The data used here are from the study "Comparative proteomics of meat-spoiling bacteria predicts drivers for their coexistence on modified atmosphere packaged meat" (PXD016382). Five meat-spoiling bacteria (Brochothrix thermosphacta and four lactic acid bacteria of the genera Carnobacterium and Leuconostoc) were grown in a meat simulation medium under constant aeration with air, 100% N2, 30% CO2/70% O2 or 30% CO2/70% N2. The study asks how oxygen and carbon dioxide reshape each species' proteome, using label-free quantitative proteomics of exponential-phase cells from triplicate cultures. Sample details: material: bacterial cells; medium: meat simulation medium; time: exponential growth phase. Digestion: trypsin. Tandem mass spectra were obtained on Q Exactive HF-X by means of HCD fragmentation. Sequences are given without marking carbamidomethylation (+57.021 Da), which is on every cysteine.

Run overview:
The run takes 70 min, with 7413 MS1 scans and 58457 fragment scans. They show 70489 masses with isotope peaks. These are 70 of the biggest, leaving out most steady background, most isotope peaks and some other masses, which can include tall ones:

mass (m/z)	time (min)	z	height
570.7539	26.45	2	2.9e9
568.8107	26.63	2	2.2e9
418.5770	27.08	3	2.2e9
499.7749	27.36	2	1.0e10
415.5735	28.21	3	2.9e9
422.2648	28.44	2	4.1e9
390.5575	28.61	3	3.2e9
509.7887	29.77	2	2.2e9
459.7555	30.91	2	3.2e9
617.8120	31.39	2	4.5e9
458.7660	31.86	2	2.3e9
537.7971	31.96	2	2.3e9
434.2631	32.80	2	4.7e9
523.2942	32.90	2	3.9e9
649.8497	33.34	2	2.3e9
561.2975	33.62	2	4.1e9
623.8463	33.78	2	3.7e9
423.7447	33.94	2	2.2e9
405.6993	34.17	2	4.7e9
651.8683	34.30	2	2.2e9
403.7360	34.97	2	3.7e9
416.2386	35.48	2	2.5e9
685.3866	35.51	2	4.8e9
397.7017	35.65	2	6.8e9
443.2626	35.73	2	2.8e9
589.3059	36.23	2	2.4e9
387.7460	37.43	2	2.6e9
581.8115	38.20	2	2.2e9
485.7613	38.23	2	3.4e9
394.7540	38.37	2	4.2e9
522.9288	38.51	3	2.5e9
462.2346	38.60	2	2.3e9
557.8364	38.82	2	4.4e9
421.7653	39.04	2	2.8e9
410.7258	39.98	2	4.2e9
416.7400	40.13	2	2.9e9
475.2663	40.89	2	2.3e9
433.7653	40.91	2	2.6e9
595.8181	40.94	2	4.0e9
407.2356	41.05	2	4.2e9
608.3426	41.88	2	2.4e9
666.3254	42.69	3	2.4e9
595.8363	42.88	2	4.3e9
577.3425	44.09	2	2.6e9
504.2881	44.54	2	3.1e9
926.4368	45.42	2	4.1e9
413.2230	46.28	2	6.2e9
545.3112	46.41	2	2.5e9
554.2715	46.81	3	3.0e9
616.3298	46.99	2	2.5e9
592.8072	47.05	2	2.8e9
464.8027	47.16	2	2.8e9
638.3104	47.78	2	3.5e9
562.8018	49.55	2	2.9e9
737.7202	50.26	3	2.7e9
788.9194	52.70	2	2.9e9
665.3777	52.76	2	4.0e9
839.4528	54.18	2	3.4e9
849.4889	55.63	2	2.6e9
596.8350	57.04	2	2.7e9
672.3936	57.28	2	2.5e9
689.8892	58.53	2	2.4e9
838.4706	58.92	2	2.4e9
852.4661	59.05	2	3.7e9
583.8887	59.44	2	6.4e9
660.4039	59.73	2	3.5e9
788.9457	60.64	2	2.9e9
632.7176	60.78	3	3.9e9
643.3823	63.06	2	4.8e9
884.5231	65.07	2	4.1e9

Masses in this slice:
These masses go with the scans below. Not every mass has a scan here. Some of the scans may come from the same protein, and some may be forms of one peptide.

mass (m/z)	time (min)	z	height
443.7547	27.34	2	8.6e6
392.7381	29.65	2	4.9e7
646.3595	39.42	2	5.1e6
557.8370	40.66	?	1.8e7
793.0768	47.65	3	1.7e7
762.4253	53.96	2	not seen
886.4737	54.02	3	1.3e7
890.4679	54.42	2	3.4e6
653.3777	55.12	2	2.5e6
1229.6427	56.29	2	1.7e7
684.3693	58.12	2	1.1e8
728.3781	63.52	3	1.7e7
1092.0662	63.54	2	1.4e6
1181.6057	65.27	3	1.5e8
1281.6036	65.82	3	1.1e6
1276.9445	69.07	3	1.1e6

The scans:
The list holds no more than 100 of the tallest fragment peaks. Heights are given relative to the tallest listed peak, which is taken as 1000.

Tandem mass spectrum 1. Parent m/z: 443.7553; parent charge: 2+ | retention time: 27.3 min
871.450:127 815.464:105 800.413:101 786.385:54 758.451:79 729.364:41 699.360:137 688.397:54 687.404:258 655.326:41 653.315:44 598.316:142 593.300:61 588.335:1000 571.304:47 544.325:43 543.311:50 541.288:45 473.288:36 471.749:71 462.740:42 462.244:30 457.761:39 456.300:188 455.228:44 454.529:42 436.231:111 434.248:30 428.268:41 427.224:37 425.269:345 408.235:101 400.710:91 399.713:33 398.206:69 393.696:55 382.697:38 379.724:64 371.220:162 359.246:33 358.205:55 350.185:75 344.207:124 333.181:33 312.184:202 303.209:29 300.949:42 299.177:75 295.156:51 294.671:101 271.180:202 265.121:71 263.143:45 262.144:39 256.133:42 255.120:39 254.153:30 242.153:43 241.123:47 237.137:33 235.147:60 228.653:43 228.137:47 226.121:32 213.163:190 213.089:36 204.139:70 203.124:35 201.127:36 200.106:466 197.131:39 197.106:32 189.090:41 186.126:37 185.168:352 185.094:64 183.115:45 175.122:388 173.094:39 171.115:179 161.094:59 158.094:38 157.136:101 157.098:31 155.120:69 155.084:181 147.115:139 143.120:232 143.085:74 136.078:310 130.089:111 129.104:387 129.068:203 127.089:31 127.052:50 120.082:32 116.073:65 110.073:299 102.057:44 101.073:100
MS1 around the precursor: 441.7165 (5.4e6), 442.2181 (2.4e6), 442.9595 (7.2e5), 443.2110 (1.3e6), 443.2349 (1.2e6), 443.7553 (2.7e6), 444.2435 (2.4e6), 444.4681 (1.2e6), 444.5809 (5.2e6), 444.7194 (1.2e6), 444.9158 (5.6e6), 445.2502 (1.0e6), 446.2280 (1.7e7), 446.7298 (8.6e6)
Fragment matches:
101.073 → a2
110.073 → H immonium
129.068 → b2
136.078 → Y immonium
143.120 → internal AV-CO
158.094 → y1-NH3
171.115 → internal AV
175.122 → y1
200.106 → b3
228.137 → internal GAV
235.147 → internal VY-CO
263.143 → internal VY
271.180 → a4
294.671 → y4²⁺
295.156 → y2-NH3
299.177 → b4
312.184 → y2
344.207 → y5²⁺
379.724 → y6²⁺
408.235 → y7²⁺
425.269 → y3
434.248 → a5
462.244 → b5
571.304 → y4-NH3
588.335 → y4
687.404 → y5
815.464 → y7
Likeliest peptide: AGAVYIHR
Estimated confidence: confident

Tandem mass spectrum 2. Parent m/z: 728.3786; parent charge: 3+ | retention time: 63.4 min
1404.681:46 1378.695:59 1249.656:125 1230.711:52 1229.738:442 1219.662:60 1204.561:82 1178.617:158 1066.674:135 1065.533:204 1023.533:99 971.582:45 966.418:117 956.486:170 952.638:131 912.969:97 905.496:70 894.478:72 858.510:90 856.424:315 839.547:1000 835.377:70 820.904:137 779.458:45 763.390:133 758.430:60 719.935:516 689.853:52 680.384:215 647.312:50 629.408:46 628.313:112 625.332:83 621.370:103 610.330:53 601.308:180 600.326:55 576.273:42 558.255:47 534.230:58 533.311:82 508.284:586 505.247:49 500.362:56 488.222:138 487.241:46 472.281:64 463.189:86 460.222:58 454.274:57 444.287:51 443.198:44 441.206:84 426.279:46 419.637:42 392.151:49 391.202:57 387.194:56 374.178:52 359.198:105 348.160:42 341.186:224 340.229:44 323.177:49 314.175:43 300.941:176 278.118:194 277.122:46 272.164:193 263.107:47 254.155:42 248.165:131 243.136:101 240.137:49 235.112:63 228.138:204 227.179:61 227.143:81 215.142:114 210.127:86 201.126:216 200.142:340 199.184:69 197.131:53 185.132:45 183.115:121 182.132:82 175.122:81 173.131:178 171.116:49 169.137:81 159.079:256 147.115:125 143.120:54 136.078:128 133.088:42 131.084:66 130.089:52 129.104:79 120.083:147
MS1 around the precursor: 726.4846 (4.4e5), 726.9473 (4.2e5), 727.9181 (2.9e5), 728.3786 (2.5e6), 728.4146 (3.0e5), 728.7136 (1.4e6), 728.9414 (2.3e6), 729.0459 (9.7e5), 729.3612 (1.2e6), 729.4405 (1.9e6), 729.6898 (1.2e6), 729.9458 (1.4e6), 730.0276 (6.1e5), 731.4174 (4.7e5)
Fragment matches:
120.083 → F immonium
129.104 → y1-H2O
130.089 → y1-NH3
131.084 → a2
136.078 → Y immonium
147.115 → y1
159.079 → b2
248.165 → y2
254.155 → b3-H2O
272.164 → b3
314.175 → internal EAL
341.186 → b4-H2O
348.160 → internal FEA
359.198 → b4
387.194 → internal SLAD
392.151 → internal DFE
444.287 → a5
454.274 → b5-H2O
463.189 → internal ADFE
472.281 → b5
508.284 → y4
558.255 → internal LCFH
621.370 → y5
625.332 → y10²⁺
689.853 → y11²⁺
758.430 → y6
763.390 → y12²⁺
820.904 → y13²⁺
856.424 → y14²⁺
905.496 → y7
912.969 → y15²⁺
956.486 → y16²⁺
1065.533 → y8
1178.617 → y9
1249.656 → y10
1378.695 → y11
Likeliest peptide: TGLSLADFEALCFHLPYTK
Estimated confidence: confident

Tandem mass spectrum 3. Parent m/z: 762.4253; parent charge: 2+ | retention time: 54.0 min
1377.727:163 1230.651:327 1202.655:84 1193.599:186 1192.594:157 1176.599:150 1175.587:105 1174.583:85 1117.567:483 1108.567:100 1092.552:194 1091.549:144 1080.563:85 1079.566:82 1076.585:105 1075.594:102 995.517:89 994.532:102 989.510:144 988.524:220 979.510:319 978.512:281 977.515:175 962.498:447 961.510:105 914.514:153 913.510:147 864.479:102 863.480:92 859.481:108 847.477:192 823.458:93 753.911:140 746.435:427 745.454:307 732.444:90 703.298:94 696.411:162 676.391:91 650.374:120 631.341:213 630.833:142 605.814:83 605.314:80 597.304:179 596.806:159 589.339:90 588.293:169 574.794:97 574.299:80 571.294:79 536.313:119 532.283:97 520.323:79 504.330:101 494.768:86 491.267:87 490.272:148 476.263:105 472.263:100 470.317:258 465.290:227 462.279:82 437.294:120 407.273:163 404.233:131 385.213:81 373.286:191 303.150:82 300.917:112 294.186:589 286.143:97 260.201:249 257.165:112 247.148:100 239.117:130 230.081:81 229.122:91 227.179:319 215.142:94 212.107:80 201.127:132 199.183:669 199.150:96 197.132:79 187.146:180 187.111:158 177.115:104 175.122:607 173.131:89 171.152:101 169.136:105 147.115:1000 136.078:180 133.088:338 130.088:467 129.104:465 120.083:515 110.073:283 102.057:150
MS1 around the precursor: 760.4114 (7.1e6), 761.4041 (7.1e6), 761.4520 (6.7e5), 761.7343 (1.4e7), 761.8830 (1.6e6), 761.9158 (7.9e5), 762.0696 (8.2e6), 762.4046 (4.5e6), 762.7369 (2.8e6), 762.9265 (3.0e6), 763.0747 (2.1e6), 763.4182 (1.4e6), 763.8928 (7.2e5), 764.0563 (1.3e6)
Fragment matches:
102.057 → E immonium
120.083 → F immonium
129.104 → y1-H2O
130.088 → y1-NH3
136.078 → Y immonium
147.115 → y1
294.186 → y2
407.273 → y3
470.317 → b4
494.768 → b8²⁺
536.313 → y4
696.411 → b6
753.911 → p-NH3²⁺
859.481 → b7
988.524 → b8
1117.567 → b9
1202.655 → a10
1230.651 → b10
1377.727 → b11
Likeliest peptide: RLSIPEYEELFK
Estimated confidence: probable

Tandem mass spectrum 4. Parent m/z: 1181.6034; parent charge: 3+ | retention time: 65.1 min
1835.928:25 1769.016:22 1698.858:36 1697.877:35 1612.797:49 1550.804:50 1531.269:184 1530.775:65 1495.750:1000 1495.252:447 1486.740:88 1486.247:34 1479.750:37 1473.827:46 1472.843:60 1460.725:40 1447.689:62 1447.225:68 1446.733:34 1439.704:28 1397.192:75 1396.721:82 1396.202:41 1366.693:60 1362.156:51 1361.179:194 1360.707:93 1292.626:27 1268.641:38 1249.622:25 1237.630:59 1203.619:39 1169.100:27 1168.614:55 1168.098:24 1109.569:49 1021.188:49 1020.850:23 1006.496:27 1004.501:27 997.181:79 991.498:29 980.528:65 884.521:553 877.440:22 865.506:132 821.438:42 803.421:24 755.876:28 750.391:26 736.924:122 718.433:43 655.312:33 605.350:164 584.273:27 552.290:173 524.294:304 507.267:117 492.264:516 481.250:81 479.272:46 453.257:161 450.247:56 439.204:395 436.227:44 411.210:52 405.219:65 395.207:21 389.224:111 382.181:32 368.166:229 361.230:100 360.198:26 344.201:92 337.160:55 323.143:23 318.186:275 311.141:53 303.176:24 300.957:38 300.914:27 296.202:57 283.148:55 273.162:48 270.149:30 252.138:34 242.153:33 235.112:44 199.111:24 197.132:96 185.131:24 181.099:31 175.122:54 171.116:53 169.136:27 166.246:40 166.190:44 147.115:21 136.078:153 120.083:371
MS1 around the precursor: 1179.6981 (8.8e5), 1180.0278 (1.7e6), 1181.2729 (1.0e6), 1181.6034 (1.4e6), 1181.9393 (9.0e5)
Fragment matches: none
Likeliest peptide: unknown

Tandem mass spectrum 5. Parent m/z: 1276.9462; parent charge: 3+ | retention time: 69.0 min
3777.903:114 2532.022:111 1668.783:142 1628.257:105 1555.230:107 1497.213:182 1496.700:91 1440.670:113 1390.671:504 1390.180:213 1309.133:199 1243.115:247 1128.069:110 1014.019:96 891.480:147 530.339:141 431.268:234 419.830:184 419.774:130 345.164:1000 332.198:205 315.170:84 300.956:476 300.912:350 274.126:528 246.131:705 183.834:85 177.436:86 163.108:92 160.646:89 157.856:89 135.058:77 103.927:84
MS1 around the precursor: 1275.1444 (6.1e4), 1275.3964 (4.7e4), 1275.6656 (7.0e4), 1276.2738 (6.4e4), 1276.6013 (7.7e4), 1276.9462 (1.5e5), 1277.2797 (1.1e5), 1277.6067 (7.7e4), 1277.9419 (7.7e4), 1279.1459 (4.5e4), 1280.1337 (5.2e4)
Fragment matches:
246.131 → a2
274.126 → b2
315.170 → y3-NH3
332.198 → y3
345.164 → b3
431.268 → y4
530.339 → y5
1014.019 → y17²⁺
1128.069 → y19²⁺
1243.115 → y21²⁺
1390.180 → y23²⁺
1390.671 → y23²⁺ iso1
1497.213 → y25²⁺
1668.783 → y28²⁺
Likeliest peptide: CLAFNNDN[+0.9840]VYMTEDIMDFWRPLYSETAVVQGK as its M+1 isotope
Estimated confidence: possible
Close rivals: CLAFNNDNVYMTEDIMDFWRPLYSETAVVQGK as its M+2 isotope, unlikely; CLAFNN[+0.9840]DNVYMTEDIMDFWRPLYSETAVVQGK as its M+1 isotope, unlikely; CLAFN[+0.9840]NDNVYMTEDIMDFWRPLYSETAVVQGK as its M+1 isotope, unlikely

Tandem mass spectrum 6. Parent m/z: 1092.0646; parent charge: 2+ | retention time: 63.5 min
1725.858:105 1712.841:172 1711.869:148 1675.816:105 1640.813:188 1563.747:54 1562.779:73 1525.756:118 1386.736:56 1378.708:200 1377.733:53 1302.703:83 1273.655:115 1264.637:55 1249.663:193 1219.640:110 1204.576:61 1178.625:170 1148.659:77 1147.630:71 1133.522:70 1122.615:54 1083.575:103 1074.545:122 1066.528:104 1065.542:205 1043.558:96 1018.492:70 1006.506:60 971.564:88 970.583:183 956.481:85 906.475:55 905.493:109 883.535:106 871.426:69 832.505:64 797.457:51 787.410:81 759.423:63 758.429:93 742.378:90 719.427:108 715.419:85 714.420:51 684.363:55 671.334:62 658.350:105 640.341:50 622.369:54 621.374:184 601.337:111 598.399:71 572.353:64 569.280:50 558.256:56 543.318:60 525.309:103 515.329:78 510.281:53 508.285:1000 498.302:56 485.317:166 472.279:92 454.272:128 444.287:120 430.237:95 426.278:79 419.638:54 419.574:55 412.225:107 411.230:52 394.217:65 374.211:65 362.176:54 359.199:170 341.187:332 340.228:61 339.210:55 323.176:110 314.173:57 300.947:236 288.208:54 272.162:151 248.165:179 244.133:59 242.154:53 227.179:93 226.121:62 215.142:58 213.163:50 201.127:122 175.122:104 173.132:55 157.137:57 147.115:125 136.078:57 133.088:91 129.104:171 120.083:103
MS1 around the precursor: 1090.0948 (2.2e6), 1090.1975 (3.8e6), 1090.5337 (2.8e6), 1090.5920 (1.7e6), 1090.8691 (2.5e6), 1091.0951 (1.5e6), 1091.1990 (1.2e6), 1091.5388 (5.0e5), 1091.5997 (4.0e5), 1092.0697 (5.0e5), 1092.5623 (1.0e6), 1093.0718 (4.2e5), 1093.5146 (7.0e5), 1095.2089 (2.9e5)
The same neutral mass as scan 2, in a different charge state and at about the same time. Recurring here: that scan's y5, y6, y7, y8, y9, y10, y11 and y16²⁺.
Fragment matches:
120.083 → F immonium
129.104 → y1-H2O
136.078 → Y immonium
147.115 → y1
248.165 → y2
272.162 → b3
314.173 → internal EAL
341.187 → b4-H2O
359.199 → b4
362.176 → internal PYT
374.211 → internal LPY
411.230 → y3
444.287 → a5
454.272 → b5-H2O
472.279 → b5
508.285 → y4
515.329 → a6
525.309 → b6-H2O
543.318 → b6
558.256 → internal LCFH
621.374 → y5
640.341 → b7-H2O
658.350 → b7
758.429 → y6
787.410 → b8-H2O
905.493 → y7
956.481 → y16²⁺
1065.542 → y8
1178.625 → y9
1249.663 → y10
1378.708 → y11
1525.756 → y12
1562.779 → b14
1640.813 → y13
1675.816 → b15
1711.869 → y14
Likeliest peptide: TGLSLADFEALCFHLPYTK
Estimated confidence: confident

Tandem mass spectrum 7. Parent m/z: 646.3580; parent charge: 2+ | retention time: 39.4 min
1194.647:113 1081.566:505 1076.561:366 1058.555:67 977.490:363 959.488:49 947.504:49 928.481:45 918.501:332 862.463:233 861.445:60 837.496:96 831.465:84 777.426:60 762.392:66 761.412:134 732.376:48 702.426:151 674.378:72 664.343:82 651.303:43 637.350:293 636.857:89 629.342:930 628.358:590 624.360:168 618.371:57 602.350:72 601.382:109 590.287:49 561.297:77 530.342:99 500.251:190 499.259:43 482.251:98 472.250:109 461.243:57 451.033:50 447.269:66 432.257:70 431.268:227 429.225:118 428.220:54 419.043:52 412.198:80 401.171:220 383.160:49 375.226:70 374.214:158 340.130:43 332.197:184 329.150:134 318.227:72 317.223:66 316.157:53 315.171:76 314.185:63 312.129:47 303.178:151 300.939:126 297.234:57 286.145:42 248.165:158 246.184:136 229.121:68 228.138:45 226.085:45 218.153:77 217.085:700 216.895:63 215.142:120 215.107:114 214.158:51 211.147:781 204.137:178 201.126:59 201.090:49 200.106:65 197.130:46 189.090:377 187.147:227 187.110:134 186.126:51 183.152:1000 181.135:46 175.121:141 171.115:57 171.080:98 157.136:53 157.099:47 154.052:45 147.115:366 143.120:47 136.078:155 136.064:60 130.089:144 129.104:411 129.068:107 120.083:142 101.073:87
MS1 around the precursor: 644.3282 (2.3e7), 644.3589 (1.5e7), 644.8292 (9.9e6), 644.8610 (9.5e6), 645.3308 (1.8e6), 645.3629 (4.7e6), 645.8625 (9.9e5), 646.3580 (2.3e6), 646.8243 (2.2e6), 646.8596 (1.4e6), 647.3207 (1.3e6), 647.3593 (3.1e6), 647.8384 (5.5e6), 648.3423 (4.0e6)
Fragment matches:
101.073 → Q immonium
129.104 → y1-H2O
130.089 → y1-NH3
136.078 → Y immonium
147.115 → y1
183.152 → a2
186.126 → y2-H2O
187.110 → y2-NH3
204.137 → y2
211.147 → b2
314.185 → y3-H2O
315.171 → y3-NH3
332.197 → y3
374.214 → b3
431.268 → y4
461.243 → b4
530.342 → y5
590.287 → b5
637.350 → p-H2O²⁺
702.426 → y7
831.465 → y8
861.445 → b8
918.501 → y9
1081.566 → y10
1194.647 → y11
Likeliest peptide: PLYSETAVVQGK
Estimated confidence: confident

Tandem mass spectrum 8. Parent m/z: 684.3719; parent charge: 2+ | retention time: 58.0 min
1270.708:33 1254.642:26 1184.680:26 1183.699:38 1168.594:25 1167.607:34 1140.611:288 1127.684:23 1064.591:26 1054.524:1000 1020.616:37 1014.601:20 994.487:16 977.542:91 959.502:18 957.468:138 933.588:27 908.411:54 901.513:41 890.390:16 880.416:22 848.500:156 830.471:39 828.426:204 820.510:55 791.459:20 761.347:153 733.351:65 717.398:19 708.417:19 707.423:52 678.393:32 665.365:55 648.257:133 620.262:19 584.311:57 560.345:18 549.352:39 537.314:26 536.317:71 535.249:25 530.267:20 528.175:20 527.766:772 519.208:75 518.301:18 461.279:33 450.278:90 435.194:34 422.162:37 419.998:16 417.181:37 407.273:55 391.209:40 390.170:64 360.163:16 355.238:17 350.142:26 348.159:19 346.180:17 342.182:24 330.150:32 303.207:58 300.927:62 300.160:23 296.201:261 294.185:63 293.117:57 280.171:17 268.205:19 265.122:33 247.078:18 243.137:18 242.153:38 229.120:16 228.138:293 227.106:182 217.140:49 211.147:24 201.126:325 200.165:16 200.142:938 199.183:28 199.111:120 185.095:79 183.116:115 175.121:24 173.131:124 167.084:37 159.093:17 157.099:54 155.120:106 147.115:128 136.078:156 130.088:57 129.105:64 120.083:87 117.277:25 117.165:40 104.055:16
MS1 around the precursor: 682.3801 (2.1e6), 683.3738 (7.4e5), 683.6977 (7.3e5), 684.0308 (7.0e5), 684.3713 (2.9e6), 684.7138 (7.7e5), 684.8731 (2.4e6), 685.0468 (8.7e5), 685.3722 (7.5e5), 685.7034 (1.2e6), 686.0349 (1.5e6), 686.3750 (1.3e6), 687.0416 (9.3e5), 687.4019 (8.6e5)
Compared with scan 3, the neutral mass is about 156.11 Da lighter. Recurring here: scan 3's y1, y2, y3 and y4.
Fragment matches:
120.083 → F immonium
129.105 → y1-H2O
130.088 → y1-NH3
136.078 → Y immonium
147.115 → y1
173.131 → a2
183.116 → b2-H2O
199.111 → internal PE-CO
201.126 → b2
211.147 → internal IP
227.106 → internal PE
243.137 → internal EL
265.122 → internal EY-CO
293.117 → internal EY
294.185 → y2
296.201 → b3-H2O
390.170 → internal PEY
407.273 → y3
422.162 → internal EYE
518.301 → y4-H2O
527.766 → y8²⁺
535.249 → internal YEEL
536.317 → y4
584.311 → y9²⁺
648.257 → internal PEYEE
665.365 → y5
761.347 → internal PEYEEL
828.426 → y6
957.468 → y7
1054.524 → y8
1167.607 → y9
1254.642 → y10
Likeliest peptide: LSIPEYEELFK
Estimated confidence: confident

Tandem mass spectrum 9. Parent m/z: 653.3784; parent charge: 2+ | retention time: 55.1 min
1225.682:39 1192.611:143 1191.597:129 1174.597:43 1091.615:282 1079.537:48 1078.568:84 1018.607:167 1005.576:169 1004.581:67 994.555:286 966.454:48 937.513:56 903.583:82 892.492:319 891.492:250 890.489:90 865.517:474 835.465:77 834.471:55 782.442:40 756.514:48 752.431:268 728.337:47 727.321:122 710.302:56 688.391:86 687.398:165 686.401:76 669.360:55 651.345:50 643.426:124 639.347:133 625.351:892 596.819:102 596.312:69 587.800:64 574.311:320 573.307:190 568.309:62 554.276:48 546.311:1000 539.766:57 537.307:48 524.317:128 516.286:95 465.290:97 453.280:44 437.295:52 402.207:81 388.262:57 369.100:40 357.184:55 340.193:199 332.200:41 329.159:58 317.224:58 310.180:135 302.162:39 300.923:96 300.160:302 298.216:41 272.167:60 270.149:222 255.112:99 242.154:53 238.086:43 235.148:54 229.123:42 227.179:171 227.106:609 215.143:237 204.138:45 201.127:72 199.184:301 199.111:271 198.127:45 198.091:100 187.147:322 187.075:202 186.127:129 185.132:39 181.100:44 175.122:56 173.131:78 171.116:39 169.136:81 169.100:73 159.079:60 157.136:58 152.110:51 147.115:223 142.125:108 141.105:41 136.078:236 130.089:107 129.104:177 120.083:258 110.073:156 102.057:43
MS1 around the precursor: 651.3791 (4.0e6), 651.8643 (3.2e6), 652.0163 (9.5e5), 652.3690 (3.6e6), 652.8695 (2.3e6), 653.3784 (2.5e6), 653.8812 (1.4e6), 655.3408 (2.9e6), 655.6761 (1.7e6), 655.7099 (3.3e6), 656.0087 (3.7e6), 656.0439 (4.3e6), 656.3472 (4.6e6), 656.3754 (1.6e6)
Fragment matches:
102.057 → E immonium
129.104 → y1-H2O
130.089 → y1-NH3
136.078 → Y immonium
147.115 → y1
187.147 → a2
215.143 → b2
310.180 → y2
340.193 → internal PEI
453.280 → internal PEII
524.317 → y4
537.307 → y9-H2O²⁺
546.311 → y9²⁺
568.309 → internal PEIID
639.347 → y5
669.360 → internal PEIIDT
752.431 → y6
782.442 → b7
865.517 → y7
994.555 → y8
1091.615 → y9
Likeliest peptide: LTPEIIDTLYK
Estimated confidence: confident
Likely interfering peptide: GEILGFLGPSGAGK (2+, m/z 651.87): b2 187.075, y2 204.138, b3 300.160, y4 332.200, y6 516.286, y7 573.307, y10 890.489

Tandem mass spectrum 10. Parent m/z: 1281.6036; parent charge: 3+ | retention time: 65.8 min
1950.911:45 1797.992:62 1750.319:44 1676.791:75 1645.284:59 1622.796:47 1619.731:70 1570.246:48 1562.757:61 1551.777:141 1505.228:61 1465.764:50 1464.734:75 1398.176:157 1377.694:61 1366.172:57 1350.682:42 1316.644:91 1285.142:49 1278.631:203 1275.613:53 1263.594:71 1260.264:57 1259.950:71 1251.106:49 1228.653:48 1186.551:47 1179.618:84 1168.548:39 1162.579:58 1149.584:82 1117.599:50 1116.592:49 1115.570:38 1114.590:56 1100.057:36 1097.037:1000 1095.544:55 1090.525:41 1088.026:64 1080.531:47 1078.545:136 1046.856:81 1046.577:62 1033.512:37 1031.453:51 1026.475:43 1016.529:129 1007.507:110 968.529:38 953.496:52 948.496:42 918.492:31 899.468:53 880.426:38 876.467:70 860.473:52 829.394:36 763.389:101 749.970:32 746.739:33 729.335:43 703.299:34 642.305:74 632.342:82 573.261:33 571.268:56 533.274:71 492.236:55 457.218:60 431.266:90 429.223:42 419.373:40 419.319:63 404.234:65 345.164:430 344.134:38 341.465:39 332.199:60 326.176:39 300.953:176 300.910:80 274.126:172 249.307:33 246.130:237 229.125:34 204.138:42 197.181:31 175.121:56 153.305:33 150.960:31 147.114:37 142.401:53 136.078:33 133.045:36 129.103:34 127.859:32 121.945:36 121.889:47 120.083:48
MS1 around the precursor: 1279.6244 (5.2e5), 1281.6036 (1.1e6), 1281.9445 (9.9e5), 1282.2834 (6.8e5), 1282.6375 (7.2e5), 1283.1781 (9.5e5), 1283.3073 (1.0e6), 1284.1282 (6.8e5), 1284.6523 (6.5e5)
Compared with scan 7, the neutral mass is about 2551.09 Da heavier. The peaks in common include scan 7's y1, y2, y3, y4 and y9.
Fragment matches:
120.083 → F immonium
129.103 → y1-H2O
133.045 → a1
136.078 → Y immonium
147.114 → y1
204.138 → y2
246.130 → a2
274.126 → b2
332.199 → y3
345.164 → b3
431.266 → y4
492.236 → b4
703.299 → b6-NH3
918.492 → y9
948.496 → y16²⁺
1031.453 → b9-NH3
1078.545 → y18²⁺
1251.106 → y21²⁺
1275.613 → p-H2O³⁺
1316.644 → y22²⁺
1366.172 → y23-CH4SO²⁺
1398.176 → y23²⁺
Likeliest peptide: CLAFNNDNVYMTEDIM[+15.9949]DFWRPLYSETAVVQGK
Estimated confidence: probable

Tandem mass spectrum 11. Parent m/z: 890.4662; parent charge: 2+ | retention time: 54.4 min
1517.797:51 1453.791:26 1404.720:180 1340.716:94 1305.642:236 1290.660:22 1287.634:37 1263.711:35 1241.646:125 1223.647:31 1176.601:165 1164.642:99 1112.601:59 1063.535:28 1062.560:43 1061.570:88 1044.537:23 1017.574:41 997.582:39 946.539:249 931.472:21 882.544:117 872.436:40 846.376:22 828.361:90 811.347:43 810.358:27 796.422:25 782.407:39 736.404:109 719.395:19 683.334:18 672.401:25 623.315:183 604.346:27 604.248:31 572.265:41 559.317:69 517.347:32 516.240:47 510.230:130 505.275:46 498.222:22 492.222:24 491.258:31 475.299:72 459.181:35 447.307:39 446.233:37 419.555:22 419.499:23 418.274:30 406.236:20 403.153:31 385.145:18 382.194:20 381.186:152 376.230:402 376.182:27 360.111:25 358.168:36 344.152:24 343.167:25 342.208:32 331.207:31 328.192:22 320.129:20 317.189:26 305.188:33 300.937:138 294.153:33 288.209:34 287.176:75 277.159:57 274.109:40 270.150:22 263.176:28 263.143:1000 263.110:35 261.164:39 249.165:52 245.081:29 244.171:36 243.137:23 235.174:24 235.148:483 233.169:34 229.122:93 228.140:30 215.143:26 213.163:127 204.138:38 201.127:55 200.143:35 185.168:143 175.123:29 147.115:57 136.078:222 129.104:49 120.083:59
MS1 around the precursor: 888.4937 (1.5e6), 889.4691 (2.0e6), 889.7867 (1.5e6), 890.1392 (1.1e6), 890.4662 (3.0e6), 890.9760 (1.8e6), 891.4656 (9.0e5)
Fragment matches:
129.104 → y1-H2O
136.078 → Y immonium
147.115 → y1
185.168 → internal IV-CO
201.127 → internal VE-CO
213.163 → internal IV
215.143 → internal LE-CO
229.122 → internal VE
235.148 → a2
243.137 → internal LE
245.081 → internal ED
249.165 → internal YI-CO
263.143 → b2
277.159 → internal YI
294.153 → y2
317.189 → y3-CH4SO
342.208 → internal IVE
344.152 → internal VED
360.111 → internal EDD
376.230 → b3
381.186 → y3
446.233 → y4-CH4SO
447.307 → a4
459.181 → internal VEDD
475.299 → b4
492.222 → y4-H2O
505.275 → internal YIVE
510.230 → y4
559.317 → y5-CH4SO
604.346 → b5
623.315 → y5
672.401 → y6-CH4SO
736.404 → y6
882.544 → y8-CH4SO
946.539 → y8
1044.537 → b9
1061.570 → y9
1112.601 → y10-CH4SO
1176.601 → y10
1241.646 → y11-CH4SO
1287.634 → y11-H2O
1305.642 → y11
1340.716 → y12-CH4SO
1404.720 → y12
1453.791 → y13-CH4SO
1517.797 → y13
Likeliest peptide: VYIVEDDPIILESM[+15.9949]K
Estimated confidence: probable
Likely interfering peptide: SADELVFNGQTVVLTGK (2+, m/z 889.48): y2 204.138, b3 274.109, y3 305.188, b4 403.153, y4 418.274, b5 516.240

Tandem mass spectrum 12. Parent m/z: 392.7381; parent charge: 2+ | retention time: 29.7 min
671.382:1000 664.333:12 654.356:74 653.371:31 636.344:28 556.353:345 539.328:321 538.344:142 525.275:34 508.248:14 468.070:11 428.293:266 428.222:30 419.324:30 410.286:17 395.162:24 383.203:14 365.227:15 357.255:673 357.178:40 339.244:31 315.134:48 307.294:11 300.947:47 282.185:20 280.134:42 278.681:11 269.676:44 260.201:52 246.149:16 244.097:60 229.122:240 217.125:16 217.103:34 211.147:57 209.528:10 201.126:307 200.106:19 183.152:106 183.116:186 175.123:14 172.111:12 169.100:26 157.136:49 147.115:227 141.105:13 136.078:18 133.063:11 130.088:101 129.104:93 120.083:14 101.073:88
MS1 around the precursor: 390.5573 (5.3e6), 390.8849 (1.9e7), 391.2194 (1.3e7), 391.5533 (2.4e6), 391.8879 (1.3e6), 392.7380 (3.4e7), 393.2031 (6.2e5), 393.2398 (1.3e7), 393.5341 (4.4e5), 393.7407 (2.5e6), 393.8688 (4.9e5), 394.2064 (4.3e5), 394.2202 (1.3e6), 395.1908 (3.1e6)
Fragment matches:
101.073 → Q immonium
129.104 → y1-H2O
130.088 → y1-NH3
141.105 → internal AP-CO
147.115 → y1
169.100 → internal AP
172.111 → internal QA-CO
183.152 → internal PI-CO
200.106 → internal QA
201.126 → a2
211.147 → internal PI
229.122 → b2
244.097 → internal DQ
260.201 → y2
278.681 → y5²⁺
282.185 → internal API
315.134 → internal DQA
339.244 → y3-H2O
357.178 → b3
357.255 → y3
428.222 → b4
428.293 → y4
508.248 → b5-NH3
525.275 → b5
539.328 → y5-NH3
556.353 → y5
653.371 → y6-H2O
654.356 → y6-NH3
671.382 → y6
Likeliest peptide: LDQAPIK
Estimated confidence: confident

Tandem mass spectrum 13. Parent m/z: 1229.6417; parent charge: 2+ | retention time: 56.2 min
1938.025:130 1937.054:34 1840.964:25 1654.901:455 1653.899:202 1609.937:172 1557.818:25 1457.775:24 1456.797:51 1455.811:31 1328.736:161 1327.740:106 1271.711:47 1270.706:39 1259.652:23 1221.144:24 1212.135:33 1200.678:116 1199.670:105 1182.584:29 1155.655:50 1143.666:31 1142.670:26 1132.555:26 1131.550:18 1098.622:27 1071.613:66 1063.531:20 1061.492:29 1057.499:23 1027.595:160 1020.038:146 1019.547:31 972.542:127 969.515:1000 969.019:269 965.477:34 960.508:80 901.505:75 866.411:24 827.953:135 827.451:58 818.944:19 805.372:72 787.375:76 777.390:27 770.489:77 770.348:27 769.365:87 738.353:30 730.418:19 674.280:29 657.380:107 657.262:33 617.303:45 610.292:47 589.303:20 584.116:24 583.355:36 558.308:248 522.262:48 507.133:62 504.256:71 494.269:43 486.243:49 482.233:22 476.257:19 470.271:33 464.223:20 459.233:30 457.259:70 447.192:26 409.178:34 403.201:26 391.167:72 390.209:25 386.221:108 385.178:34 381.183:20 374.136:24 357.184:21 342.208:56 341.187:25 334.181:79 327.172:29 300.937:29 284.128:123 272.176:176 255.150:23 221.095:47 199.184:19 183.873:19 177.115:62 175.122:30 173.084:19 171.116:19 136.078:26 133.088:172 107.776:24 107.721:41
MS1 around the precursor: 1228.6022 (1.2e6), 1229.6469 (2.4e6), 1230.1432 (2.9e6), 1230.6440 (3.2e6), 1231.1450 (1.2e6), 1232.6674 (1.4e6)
Fragment matches:
136.078 → Y immonium
175.122 → y1
221.095 → b2
255.150 → y2-NH3
272.176 → y2
284.128 → internal PGE
327.172 → internal PTQ
334.181 → b3
381.183 → internal PGEP
385.178 → internal TPGE
386.221 → y3
403.201 → b4-H2O
457.259 → y4
482.233 → internal PGEPT
494.269 → a5
504.256 → b5-H2O
522.262 → b5
558.308 → y5
610.292 → internal PGEPTQ
657.380 → y6
787.375 → b8-H2O
818.944 → y17-NH3²⁺
827.451 → y17²⁺
901.505 → y8
960.508 → y20-NH3²⁺
969.019 → y20²⁺
972.542 → y9
1019.547 → y21²⁺
1071.613 → y10
1131.550 → b11
1199.670 → y12
1200.678 → y12 iso1
1270.706 → y13
1271.711 → y13 iso1
1327.740 → y14
1328.736 → y14 iso1
1455.811 → y15
1653.899 → y17
Likeliest peptide: YGLSTPGEPTQGAGAVAMLVTANPR
Estimated confidence: confident

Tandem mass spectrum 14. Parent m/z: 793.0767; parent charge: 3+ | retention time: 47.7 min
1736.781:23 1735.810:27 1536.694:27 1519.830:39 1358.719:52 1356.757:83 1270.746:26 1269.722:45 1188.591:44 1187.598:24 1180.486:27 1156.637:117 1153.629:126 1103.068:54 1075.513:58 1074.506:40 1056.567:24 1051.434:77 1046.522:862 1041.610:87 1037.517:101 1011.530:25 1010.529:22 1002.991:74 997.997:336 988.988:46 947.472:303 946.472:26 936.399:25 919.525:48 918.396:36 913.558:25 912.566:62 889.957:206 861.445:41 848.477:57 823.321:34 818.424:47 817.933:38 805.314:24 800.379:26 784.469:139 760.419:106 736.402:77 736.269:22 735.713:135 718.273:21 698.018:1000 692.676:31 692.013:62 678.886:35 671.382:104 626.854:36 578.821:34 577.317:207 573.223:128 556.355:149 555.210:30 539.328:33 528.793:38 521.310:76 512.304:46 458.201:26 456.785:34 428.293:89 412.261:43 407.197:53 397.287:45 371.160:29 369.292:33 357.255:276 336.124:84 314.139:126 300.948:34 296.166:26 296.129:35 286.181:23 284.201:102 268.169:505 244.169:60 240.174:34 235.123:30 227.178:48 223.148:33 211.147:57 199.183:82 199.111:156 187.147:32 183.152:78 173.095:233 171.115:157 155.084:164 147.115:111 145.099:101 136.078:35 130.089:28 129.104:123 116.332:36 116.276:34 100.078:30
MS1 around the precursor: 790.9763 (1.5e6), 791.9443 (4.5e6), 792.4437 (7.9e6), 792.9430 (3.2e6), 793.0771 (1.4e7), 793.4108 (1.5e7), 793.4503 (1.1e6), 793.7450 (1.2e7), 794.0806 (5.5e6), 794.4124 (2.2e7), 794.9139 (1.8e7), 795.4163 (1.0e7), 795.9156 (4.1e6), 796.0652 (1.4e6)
Compared with scan 12, the neutral mass is about 1592.75 Da heavier. Recurring here: scan 12's y1, y3, y4, y5 and y6.
Fragment matches:
129.104 → y1-H2O
130.089 → y1-NH3
136.078 → Y immonium
145.099 → a2
147.115 → y1
155.084 → b2-H2O
171.115 → internal PT-CO
173.095 → b2
183.152 → internal LP-CO
199.111 → internal PT
211.147 → internal LP
268.169 → b3-H2O
286.181 → b3
296.129 → internal PTD-H2O
314.139 → internal PTD
357.255 → y3
371.160 → internal PTDG
428.293 → y4
456.785 → y8²⁺
512.304 → y9-H2O²⁺
521.310 → y9²⁺
539.328 → y5-NH3
556.355 → y5
573.223 → internal PTDGSD
578.821 → y10²⁺
626.854 → y11-NH3²⁺
671.382 → y6
678.886 → y12²⁺
698.018 → y19³⁺
735.713 → y20³⁺
760.419 → y13²⁺
784.469 → y7
817.933 → y14²⁺
861.445 → y15²⁺
889.957 → y16²⁺
912.566 → y8
947.472 → y17²⁺
988.988 → y18-H2O²⁺
997.997 → y18²⁺
1037.517 → y19-H2O²⁺
1041.610 → y9
1046.522 → y19²⁺
1103.068 → y20²⁺
1156.637 → y10
1269.722 → y11
1356.757 → y12
1519.830 → y13
Likeliest peptide: ATLPTDGSDYSIDEKLDQAPIK
Estimated confidence: confident

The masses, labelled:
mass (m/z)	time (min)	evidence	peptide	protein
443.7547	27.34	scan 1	AGAVYIHR	mvaS
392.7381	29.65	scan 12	LDQAPIK	mvaS
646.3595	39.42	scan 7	PLYSETAVVQGK	mvaS
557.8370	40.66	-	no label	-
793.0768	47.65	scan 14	ATLPTDGSDYSIDEKLDQAPIK	mvaS
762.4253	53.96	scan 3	RLSIPEYEELFK	mvaS
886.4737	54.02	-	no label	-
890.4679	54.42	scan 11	VYIVEDDPIILESM[+15.9949]K	DNA-binding response regulator (A0A291C1E7)
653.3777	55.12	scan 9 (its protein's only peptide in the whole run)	LTPEIIDTLYK	Nucleotide sugar dehydrogenase (A0A1D2LSV5) (rests on one peptide)
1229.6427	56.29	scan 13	YGLSTPGEPTQGAGAVAMLVTANPR	mvaS
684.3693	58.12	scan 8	LSIPEYEELFK	mvaS
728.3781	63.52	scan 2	TGLSLADFEALCFHLPYTK	mvaS
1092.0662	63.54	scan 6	TGLSLADFEALCFHLPYTK	mvaS
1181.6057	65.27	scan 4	no label	-
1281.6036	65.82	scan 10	CLAFNNDNVYMTEDIM[+15.9949]DFWRPLYSETAVVQGK	mvaS
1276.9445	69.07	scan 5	CLAFNNDN[+0.9840]VYMTEDIMDFWRPLYSETAVVQGK as its M+1 isotope (uncertain)	mvaS

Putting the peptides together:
- Scans 1, 2, 3, 5, 6, 7, 8, 10, 12, 13 and 14: 9 peptides of Hydroxymethylglutaryl-CoA synthase (mvaS, A0A1D2L756). These scans cover residues 87-94, 143-199, 220-238 and 341-374 of its 388 residues.